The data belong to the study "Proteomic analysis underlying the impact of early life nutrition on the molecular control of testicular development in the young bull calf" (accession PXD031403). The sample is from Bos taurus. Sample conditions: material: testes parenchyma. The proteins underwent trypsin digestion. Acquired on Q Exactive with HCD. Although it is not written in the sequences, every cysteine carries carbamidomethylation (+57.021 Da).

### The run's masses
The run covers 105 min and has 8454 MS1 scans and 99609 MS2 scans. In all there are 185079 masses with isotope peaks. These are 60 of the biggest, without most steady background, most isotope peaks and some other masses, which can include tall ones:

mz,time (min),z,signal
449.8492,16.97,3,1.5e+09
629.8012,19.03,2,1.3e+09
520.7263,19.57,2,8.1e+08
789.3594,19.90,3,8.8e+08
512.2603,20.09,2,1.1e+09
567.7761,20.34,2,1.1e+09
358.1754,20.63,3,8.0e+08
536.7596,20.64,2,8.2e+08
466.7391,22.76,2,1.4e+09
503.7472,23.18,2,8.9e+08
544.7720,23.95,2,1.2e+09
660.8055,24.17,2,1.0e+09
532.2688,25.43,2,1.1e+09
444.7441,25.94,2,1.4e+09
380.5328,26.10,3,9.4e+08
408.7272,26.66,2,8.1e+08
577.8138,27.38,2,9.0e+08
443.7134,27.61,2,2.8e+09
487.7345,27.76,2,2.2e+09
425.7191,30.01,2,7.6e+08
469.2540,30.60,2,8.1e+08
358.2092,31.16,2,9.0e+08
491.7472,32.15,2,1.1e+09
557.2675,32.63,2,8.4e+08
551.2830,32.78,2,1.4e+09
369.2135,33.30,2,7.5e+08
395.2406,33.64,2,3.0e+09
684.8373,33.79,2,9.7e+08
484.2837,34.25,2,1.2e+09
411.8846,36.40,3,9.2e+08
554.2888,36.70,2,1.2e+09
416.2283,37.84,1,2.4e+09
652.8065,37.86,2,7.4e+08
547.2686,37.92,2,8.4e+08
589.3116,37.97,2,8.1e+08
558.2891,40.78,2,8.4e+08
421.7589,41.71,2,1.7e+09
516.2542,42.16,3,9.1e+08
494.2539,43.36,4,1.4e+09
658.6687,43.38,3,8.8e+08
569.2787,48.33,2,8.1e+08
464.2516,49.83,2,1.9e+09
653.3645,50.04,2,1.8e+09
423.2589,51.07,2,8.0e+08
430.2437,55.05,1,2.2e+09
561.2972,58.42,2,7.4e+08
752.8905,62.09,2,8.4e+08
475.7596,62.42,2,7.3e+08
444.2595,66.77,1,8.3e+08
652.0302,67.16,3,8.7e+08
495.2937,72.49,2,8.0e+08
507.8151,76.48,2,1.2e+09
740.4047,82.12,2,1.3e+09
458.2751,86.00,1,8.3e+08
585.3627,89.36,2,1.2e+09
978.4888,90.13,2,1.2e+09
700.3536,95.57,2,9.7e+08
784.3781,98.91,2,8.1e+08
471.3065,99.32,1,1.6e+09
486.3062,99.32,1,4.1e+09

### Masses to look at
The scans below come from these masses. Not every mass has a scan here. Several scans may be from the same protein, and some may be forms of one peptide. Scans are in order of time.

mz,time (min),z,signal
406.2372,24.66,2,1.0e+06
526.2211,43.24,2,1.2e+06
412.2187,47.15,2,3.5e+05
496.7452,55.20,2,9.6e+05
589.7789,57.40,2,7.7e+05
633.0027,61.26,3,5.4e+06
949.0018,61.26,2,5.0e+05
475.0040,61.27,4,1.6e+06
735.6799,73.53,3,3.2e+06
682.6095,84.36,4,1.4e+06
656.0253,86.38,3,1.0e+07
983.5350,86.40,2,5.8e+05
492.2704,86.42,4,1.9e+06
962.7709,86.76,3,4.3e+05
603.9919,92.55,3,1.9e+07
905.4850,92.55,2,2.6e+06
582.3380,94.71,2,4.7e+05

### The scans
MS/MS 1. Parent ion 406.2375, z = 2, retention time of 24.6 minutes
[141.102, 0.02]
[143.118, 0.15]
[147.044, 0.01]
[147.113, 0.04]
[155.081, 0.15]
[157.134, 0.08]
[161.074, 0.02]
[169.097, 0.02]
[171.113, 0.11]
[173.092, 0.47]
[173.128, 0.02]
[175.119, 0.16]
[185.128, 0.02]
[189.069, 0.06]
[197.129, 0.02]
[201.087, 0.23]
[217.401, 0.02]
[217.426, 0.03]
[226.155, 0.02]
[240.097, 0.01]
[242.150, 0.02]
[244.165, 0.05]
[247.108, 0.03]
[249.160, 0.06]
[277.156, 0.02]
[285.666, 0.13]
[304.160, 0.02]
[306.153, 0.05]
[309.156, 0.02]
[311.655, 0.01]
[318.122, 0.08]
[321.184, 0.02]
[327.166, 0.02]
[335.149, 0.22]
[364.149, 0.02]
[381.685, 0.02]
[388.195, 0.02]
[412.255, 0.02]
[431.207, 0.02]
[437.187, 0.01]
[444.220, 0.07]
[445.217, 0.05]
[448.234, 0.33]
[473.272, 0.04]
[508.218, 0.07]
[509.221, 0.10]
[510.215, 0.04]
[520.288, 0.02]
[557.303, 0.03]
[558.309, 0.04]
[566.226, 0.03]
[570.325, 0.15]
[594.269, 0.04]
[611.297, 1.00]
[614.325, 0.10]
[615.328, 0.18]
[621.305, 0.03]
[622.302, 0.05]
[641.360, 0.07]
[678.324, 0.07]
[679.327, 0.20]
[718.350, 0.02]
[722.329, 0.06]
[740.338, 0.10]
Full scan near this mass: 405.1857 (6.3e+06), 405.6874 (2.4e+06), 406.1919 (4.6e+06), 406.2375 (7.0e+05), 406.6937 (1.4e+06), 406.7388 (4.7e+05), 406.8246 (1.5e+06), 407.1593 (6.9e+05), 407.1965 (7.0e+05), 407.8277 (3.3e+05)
Rank 1: GLAPASAPK
Match confidence: confident
Could also be: none
Peaks accounted for: 143.118 is a2; 570.325 is y6; 285.666 is y6(2+); 171.113 is b2; 641.360 is y7; 244.165 is y2; 147.113 is y1; 473.272 is y5; 321.184 is y7(2+); 242.150 is b3; 277.156 is y6-NH3(2+); 226.155 is y2-H2O

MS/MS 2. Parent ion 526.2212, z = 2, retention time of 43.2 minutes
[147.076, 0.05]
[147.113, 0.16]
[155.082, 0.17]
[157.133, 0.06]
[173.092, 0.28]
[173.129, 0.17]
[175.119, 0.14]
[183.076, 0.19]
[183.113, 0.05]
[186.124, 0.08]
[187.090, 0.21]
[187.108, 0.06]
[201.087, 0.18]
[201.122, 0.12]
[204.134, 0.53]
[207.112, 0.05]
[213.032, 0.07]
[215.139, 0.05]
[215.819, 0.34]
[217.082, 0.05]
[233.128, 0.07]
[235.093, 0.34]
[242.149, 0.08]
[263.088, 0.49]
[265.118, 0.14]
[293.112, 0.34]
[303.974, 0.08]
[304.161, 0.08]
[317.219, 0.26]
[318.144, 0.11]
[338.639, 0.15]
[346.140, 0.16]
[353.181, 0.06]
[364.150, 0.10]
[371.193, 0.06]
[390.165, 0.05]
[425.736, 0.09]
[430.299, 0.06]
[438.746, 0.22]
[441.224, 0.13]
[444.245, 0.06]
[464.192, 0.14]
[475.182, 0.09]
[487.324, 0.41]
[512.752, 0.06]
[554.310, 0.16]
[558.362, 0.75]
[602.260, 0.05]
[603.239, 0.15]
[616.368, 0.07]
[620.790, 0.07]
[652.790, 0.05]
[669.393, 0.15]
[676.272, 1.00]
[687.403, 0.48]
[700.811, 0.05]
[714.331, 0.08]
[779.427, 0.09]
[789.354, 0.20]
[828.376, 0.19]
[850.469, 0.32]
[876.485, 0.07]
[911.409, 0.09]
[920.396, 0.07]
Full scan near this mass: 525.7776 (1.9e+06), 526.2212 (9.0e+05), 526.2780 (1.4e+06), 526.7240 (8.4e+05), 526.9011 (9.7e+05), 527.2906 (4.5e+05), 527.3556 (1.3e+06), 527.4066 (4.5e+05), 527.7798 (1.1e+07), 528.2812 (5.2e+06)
Rank 1: MMIPDCQ[+0.9840]R
Match confidence: confident
Could also be: none
Peaks accounted for: 676.272 is y5; 263.088 is b2; 235.093 is a2; 789.354 is y6; 338.639 is y5(2+); 464.192 is y3; 175.119 is y1; 304.161 is y2; 920.396 is y7

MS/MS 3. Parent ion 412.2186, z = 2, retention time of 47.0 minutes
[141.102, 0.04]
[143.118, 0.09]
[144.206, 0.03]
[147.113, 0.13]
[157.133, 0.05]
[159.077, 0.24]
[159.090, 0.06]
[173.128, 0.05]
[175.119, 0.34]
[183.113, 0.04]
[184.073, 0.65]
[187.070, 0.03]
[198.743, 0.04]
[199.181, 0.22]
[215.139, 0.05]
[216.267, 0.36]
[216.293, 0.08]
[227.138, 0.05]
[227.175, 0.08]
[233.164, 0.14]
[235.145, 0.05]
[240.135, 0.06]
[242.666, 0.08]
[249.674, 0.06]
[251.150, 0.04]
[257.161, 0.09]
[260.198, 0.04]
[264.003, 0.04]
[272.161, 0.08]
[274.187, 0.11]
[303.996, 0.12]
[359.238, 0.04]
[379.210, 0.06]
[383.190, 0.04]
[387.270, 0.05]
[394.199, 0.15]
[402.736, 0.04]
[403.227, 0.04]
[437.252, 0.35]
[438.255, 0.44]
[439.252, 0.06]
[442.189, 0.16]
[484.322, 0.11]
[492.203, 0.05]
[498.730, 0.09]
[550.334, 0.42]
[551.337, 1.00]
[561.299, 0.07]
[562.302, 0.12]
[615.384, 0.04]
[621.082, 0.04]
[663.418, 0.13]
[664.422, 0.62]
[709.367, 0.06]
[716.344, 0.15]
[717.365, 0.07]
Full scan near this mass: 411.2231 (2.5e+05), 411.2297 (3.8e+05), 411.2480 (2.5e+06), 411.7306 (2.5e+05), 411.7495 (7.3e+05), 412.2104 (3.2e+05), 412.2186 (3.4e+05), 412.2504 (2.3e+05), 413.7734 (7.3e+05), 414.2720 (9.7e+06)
Rank 1: EGSYLVR
Match confidence: leaning
Could also be: none
Peaks accounted for: 550.334 is y4; 175.119 is y1; 159.077 is a2; 274.187 is y2; 257.161 is y2-NH3; 387.270 is y3; 187.070 is b2

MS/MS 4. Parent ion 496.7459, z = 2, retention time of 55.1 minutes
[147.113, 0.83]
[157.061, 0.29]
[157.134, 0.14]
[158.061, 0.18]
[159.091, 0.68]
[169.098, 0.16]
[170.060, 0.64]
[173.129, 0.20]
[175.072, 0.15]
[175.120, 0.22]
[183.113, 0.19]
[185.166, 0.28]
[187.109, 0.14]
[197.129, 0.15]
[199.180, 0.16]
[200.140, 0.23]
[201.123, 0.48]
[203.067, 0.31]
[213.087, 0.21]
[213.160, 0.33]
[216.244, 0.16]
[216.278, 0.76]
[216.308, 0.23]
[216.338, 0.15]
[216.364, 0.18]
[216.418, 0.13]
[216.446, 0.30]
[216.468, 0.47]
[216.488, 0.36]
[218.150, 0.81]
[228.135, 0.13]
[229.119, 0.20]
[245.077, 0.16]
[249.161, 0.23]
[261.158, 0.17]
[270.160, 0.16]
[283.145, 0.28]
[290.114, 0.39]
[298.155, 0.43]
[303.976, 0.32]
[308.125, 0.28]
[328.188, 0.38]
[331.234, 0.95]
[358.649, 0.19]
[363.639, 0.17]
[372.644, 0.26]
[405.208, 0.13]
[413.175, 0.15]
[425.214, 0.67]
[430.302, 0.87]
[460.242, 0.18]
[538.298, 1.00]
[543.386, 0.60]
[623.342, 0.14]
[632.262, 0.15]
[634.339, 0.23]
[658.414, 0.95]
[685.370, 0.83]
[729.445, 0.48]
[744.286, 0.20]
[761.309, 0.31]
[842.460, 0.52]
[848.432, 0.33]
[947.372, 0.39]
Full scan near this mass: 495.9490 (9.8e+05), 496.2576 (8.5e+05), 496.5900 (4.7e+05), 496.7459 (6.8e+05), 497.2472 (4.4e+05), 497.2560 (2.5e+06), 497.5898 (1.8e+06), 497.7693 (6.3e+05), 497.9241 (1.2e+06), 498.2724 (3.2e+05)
Rank 1: GSYFLYSR
Match confidence: confident
Could also be: none
Peaks accounted for: 538.298 is y4; 685.370 is y5; 425.214 is y3; 290.114 is b3-H2O; 848.432 is y6; 308.125 is b3; 175.120 is y1

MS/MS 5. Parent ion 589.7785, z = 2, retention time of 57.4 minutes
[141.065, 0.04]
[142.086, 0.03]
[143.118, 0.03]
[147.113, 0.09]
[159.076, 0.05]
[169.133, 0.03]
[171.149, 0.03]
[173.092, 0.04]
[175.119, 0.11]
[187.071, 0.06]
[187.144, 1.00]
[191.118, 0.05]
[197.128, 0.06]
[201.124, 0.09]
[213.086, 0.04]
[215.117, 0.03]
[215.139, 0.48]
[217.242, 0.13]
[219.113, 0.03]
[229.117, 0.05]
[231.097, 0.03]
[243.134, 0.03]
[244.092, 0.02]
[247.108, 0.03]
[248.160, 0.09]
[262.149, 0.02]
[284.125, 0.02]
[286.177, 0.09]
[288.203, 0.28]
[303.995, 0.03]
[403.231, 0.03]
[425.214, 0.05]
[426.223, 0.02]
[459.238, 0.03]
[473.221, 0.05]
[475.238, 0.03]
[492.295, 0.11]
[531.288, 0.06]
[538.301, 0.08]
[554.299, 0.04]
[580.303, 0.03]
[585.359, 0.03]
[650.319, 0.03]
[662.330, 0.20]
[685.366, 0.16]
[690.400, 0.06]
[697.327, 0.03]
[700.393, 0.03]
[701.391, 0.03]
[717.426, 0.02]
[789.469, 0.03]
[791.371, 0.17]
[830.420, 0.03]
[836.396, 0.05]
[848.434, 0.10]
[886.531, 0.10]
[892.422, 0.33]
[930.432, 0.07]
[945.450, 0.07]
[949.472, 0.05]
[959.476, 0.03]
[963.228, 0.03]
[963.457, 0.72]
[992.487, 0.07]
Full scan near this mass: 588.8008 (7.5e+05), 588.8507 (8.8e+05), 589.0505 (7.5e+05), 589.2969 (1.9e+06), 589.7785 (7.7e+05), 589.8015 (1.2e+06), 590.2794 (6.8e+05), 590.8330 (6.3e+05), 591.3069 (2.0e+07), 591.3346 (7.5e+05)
Relative to scan 4, the neutral mass is about 186.07 Da heavier. The peaks in common include that scan's y1, y3, y4, y5 and y6.
Rank 1: ADGSYFLYSR
Match confidence: fairly confident
Could also be: none
Peaks accounted for: 685.366 is y5; 175.119 is y1; 848.434 is y6; 538.301 is y4; 992.487 is y8; 187.071 is b2; 425.214 is y3; 159.076 is a2; 830.420 is y6-H2O; 262.149 is y2; 244.092 is b3

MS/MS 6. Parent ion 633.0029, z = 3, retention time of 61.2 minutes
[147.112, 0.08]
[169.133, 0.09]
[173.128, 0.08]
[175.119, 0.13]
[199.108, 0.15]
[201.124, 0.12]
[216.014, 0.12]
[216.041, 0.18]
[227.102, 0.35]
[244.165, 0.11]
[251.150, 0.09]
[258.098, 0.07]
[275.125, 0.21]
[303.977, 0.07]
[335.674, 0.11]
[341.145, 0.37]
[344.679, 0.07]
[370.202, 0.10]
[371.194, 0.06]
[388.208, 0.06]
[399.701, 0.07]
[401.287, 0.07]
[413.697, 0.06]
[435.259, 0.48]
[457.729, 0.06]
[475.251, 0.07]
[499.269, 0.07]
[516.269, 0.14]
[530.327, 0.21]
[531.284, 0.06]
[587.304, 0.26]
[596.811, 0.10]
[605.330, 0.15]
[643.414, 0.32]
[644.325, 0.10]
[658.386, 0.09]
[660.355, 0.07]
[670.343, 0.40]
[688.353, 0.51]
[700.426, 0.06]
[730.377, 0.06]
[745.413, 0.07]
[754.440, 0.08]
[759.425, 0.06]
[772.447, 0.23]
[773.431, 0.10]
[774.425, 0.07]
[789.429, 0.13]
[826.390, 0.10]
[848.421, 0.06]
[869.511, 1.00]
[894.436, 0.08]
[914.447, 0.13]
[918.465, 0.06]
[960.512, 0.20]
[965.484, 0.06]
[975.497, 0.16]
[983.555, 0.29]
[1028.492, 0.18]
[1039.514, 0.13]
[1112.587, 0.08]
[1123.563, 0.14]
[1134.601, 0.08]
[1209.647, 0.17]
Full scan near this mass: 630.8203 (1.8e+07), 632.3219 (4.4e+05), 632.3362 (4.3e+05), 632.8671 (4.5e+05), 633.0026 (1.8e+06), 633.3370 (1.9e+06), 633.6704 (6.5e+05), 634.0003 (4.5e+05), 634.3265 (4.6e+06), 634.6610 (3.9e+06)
Rank 1: HHLGAATPENPEIELLR
Match confidence: confident
Could also be: none
Peaks accounted for: 869.511 is y7; 688.353 is b7; 435.259 is y7(2+); 670.343 is b7-H2O; 341.145 is internal PEN; 227.102 is internal PE; 643.414 is y5; 983.555 is y8; 587.304 is b6; 772.447 is y6; 530.327 is y4; 275.125 is b2; 1028.492 is b10; 1209.647 is y10; 199.108 is internal TP; 605.330 is y10(2+); 516.269 is b5; 175.119 is y1; 914.447 is b9; 335.674 is b7-H2O(2+); 370.202 is b3-H2O; 596.811 is y10-NH3(2+); 251.150 is internal HL; 1112.587 is y9; 754.440 is y6-H2O; 401.287 is y3; 660.355 is a7; 344.679 is b7(2+); 457.729 is b9(2+); 388.208 is b3

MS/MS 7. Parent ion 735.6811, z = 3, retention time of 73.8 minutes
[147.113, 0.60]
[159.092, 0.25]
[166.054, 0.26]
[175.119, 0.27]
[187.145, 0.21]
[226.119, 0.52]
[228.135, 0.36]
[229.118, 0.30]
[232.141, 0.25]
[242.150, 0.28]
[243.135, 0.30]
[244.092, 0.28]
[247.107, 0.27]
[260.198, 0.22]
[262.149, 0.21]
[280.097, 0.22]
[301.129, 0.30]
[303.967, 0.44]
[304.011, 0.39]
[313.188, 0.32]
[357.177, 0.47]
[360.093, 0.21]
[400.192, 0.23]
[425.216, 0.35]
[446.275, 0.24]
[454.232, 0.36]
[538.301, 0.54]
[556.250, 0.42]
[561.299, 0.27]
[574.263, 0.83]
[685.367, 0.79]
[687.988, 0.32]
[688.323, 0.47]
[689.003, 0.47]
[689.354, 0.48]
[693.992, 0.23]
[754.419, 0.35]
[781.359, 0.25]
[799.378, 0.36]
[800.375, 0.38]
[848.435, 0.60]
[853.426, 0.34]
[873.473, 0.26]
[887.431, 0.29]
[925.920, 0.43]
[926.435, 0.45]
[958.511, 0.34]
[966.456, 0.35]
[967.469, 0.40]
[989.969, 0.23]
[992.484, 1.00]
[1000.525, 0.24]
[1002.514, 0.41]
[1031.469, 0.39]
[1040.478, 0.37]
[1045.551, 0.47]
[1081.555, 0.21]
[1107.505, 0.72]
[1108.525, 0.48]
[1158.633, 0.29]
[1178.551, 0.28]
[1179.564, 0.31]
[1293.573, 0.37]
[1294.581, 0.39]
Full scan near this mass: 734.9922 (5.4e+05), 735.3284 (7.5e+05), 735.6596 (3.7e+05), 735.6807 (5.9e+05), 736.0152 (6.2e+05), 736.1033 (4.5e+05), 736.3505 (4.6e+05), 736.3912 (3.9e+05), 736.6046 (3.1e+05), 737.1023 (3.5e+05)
Compared with scan 5, this peptide measures about 1026.48 Da heavier. The peaks in common include that scan's y1, y2, y3, y4, y5, y6 and y8.
Rank 1: YHTTAPQLDADGSYFLYSR
Match confidence: confident
Could also be: none
Peaks accounted for: 992.484 is y8; 574.263 is b5; 685.367 is y5; 1107.505 is y9; 848.435 is y6; 538.301 is y4; 357.177 is internal QLD; 556.250 is b5-H2O; 1294.581 is y11 isotope; 1293.573 is y11; 799.378 is b7; 454.232 is internal PQLD; 425.216 is y3; 1179.564 is y10 isotope; 301.129 is b2; 1178.551 is y10; 244.092 is internal ADG; 175.119 is y1; 781.359 is b7-H2O; 400.192 is b7(2+); 262.149 is y2

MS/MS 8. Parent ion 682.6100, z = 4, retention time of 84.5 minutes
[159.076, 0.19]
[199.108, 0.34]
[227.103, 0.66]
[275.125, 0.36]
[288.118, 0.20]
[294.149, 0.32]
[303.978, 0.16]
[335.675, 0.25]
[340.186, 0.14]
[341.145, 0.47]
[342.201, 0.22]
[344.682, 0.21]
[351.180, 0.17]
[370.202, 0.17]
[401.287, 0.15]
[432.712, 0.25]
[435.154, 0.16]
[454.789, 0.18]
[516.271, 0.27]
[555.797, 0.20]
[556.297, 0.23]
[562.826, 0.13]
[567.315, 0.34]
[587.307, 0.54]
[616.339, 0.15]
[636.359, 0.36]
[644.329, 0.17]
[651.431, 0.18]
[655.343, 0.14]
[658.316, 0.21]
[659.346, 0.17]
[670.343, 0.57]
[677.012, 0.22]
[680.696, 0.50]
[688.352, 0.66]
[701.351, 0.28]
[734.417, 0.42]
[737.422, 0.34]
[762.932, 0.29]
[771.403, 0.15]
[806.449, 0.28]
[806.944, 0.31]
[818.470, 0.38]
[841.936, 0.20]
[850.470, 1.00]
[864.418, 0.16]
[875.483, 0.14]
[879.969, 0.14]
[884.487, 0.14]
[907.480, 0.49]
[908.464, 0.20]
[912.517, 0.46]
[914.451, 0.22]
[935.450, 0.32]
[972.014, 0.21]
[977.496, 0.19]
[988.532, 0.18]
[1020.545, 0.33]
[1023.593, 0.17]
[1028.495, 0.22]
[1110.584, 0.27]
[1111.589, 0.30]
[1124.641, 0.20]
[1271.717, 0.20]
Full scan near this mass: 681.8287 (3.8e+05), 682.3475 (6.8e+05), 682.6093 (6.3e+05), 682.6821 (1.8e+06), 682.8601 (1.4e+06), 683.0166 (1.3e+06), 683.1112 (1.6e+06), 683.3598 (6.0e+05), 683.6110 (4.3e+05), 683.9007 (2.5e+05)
Compared with scan 6, this peptide measures about 830.42 Da heavier. Shared peaks include that scan's b2, b5, b6, b7, b7(2+), b9 and b10. Moved by the same mass, divided by the ion's charge: that scan's y7(2+) to 850.470 (y14(2+) here), y10(2+) to 1020.545 (y17(2+) here).
Rank 1: HHLGAATPENPEIELLRLELAEM[+15.9949]K
Match confidence: fairly confident
Could also be: none
Peaks accounted for: 850.470 is y14(2+); 688.352 is b7; 227.103 is internal PE; 670.343 is b7-H2O; 587.307 is b6; 680.696 is y17(3+); 341.145 is internal PEN; 818.470 is y14-CH4SO(2+); 275.125 is b2; 567.315 is y14(3+); 737.422 is y12(2+); 199.108 is internal TP; 1020.545 is y17(2+); 294.149 is y2; 516.271 is b5; 335.675 is b7-H2O(2+); 1028.495 is b10; 914.451 is b9; 344.682 is b7(2+); 972.014 is y16(2+); 370.202 is b3-H2O; 340.186 is internal PEI
Further peaks fit a co-eluting peptide: TGEM[+15.9949]SGPVFTDSGIHIILR (3+, m/z 682.68): 159.076 is b2; 288.118 is b3; 401.287 is y3; 435.154 is b4; 651.431 is y5; 1023.593 is y9; 1124.641 is y10; 1271.717 is y11

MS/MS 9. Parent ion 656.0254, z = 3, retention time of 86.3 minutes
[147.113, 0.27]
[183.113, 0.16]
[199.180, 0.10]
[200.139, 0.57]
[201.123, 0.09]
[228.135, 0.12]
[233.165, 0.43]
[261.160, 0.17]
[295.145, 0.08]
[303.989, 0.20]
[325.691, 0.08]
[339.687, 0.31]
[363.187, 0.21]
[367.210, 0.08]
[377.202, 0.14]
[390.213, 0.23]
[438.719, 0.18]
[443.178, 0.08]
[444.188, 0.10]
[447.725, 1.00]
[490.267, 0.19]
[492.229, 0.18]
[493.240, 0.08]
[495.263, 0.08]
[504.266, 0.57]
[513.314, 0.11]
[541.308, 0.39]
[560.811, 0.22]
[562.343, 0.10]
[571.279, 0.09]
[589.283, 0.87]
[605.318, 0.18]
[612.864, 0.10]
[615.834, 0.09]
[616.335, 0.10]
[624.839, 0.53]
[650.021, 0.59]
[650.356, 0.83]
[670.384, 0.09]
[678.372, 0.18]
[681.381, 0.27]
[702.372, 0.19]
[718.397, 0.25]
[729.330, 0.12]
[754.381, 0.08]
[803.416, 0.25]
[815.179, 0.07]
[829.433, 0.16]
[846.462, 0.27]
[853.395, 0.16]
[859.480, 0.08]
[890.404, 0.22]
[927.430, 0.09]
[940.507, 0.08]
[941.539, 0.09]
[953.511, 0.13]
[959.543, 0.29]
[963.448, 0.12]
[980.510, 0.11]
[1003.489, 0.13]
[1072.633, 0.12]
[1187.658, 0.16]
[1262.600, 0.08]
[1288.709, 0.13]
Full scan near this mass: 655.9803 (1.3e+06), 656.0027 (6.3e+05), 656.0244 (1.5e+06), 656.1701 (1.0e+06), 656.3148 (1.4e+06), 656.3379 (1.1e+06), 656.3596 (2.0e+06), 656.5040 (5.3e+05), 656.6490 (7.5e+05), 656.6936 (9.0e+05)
Rank 1: RLEAAHTDLLQLLESEK
Match confidence: confident
Could also be: none
Peaks accounted for: 447.725 is b8(2+); 650.356 is precursor-NH3(3+); 650.021 is precursor-H2O(3+); 504.266 is b9(2+); 624.839 is b11(2+); 541.308 is b5; 339.687 is b6(2+); 959.543 is y8; 846.462 is y7; 147.113 is y1; 681.381 is b12(2+); 718.397 is y6; 390.213 is b7(2+); 560.811 is b10(2+); 363.187 is y3; 438.719 is b8-H2O(2+); 605.318 is y5; 492.229 is y4; 678.372 is b6; 829.433 is y7-NH3; 1187.658 is y10; 1288.709 is y11; 1072.633 is y9; 513.314 is a5; 616.335 is b11-NH3(2+); 941.539 is y8-H2O; 615.834 is b11-H2O(2+); 495.263 is b9-H2O(2+)

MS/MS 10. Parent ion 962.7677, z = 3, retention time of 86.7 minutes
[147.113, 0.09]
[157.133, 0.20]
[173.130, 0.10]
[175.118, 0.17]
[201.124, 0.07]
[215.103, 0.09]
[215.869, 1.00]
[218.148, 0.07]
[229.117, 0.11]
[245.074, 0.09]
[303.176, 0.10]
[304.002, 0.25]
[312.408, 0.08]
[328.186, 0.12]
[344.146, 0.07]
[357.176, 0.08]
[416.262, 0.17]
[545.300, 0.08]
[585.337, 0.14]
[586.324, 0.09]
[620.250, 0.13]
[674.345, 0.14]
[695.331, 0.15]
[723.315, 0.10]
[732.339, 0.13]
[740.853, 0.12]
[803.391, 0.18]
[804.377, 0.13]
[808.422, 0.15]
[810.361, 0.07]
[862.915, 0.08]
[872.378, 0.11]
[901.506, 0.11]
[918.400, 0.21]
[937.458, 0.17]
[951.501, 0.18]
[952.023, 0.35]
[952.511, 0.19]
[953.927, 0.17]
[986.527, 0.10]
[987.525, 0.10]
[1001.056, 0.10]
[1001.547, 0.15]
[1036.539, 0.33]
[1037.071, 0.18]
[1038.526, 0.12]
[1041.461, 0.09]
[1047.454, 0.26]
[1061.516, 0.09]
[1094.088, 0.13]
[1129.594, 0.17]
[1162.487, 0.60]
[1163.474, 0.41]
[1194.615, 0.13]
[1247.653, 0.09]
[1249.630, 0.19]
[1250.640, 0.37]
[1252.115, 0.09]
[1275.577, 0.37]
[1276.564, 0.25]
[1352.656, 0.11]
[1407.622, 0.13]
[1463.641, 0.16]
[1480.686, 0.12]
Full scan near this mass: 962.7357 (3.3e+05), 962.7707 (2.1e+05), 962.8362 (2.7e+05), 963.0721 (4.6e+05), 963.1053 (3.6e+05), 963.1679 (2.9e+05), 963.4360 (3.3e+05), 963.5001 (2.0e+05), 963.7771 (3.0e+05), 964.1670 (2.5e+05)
Rank 1: TDLEHVLEVNDGTGMLDEDEEELQR
Match confidence: confident
Could also be: none
Peaks accounted for: 1162.487 is y9; 1275.577 is y10; 1036.539 is b9; 1047.454 is y8; 918.400 is y7; 803.391 is y6; 175.118 is y1; 937.458 is b8; 416.262 is y3; 1463.641 is y12; 808.422 is b7; 695.331 is b6; 674.345 is y5; 732.339 is b14-NH3(2+); 740.853 is b14(2+); 1480.686 is b14; 303.176 is y2; 723.315 is y12-H2O(2+); 545.300 is y4; 862.915 is b16(2+)

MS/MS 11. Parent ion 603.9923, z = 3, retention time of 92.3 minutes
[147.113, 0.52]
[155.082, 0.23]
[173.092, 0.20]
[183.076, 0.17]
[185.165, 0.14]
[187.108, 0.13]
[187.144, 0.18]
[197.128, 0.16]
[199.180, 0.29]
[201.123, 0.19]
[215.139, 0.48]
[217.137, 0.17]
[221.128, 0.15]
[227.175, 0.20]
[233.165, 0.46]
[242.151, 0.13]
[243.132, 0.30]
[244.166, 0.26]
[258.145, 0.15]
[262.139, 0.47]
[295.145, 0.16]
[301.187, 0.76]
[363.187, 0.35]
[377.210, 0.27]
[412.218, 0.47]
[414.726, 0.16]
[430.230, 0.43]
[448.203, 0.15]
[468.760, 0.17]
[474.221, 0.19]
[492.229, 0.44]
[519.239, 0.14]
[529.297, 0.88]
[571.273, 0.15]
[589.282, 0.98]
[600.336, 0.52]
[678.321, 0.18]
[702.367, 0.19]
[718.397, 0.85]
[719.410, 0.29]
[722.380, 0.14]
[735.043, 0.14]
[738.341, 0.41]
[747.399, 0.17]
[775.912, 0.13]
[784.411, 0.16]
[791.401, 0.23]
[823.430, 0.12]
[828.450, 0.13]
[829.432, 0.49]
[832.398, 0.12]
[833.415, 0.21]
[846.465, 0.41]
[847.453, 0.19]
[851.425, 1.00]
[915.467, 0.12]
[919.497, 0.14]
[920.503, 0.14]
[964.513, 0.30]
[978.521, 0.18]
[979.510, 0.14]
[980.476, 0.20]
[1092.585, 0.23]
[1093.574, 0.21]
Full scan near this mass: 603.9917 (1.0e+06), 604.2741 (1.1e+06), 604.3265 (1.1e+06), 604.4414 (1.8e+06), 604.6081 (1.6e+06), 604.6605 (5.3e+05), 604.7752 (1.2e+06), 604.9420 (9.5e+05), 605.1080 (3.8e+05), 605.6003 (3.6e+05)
Relative to scan 9, the neutral mass is about 156.10 Da lighter. Recurring here: that scan's y1, y3, y4, y6 and y7.
Rank 1: LEAAHTDLLQLLESEK
Match confidence: confident
Could also be: none
Peaks accounted for: 851.425 is b8; 718.397 is y6; 147.113 is y1; 829.432 is y7-NH3; 215.139 is a2; 492.229 is y4; 738.341 is b7; 846.465 is y7; 363.187 is y3; 243.132 is b2; 964.513 is b9; 833.415 is b8-H2O; 173.092 is y3-H2O(2+); 474.221 is y4-H2O; 784.411 is y14(2+); 414.726 is y7-H2O(2+); 258.145 is y2-H2O; 775.912 is y14-NH3(2+); 828.450 is y7-H2O; 823.430 is b15-H2O(2+)

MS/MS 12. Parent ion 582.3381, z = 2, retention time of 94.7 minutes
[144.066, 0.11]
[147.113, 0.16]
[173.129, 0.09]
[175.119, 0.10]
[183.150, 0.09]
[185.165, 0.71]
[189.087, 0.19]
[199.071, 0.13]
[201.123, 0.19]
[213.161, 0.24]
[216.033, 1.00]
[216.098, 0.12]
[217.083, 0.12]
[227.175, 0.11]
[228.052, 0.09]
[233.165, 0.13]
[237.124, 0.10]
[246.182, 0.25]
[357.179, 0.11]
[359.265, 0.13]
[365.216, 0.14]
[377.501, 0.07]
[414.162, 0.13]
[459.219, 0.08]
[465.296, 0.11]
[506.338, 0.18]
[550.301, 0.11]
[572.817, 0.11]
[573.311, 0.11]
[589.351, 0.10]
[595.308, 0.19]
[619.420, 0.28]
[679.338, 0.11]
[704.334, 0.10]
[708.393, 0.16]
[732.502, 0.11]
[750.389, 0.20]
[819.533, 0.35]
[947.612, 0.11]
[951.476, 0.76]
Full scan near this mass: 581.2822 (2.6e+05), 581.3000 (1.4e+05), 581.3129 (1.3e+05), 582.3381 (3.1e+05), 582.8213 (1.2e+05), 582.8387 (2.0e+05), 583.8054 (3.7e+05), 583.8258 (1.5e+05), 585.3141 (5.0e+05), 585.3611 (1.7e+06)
Rank 1: unknown

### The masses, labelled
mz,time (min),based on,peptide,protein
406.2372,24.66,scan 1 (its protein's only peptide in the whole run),GLAPASAPK,TYRO3 (rests on one peptide)
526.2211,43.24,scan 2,MMIPDCQ[+0.9840]R,TBCA
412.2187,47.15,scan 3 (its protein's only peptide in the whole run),EGSYLVR (uncertain),"SHD, if the peptide is right (rests on one peptide)"
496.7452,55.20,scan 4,GSYFLYSR,Ig-like domain-containing protein (A0A3Q1LPG0)
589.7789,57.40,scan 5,ADGSYFLYSR,Ig-like domain-containing protein (A0A3Q1LPG0)
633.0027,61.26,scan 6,HHLGAATPENPEIELLR,MYCBP
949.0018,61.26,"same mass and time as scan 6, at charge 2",HHLGAATPENPEIELLR,MYCBP
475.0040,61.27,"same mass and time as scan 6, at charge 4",HHLGAATPENPEIELLR,MYCBP
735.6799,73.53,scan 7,YHTTAPQLDADGSYFLYSR,Ig-like domain-containing protein (A0A3Q1LPG0)
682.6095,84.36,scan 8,HHLGAATPENPEIELLRLELAEM[+15.9949]K,MYCBP
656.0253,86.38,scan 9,RLEAAHTDLLQLLESEK,TBCA
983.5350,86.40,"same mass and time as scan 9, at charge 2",RLEAAHTDLLQLLESEK,TBCA
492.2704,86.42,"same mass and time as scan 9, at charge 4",RLEAAHTDLLQLLESEK,TBCA
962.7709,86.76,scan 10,TDLEHVLEVNDGTGMLDEDEEELQR,ubiquitinyl hydrolase 1 (A0AAA9SGW9)
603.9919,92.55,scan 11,LEAAHTDLLQLLESEK,TBCA
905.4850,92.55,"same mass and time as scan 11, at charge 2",LEAAHTDLLQLLESEK,TBCA
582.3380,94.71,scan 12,unassigned,-

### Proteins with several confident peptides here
- Scans 2, 9 and 11: 3 peptides of Tubulin-specific chaperone A (TBCA, P48427). These scans cover residues 62-86 of its 108 residues.
- Scans 4, 5 and 7: 3 peptides of Ig-like domain-containing protein (A0A3Q1LPG0). These scans cover residues 297-315 of its 423 residues.
- Scans 6 and 8: 2 peptides of c-Myc-binding protein (MYCBP, Q2TBP7). These scans cover residues 50-73 of its 103 residues.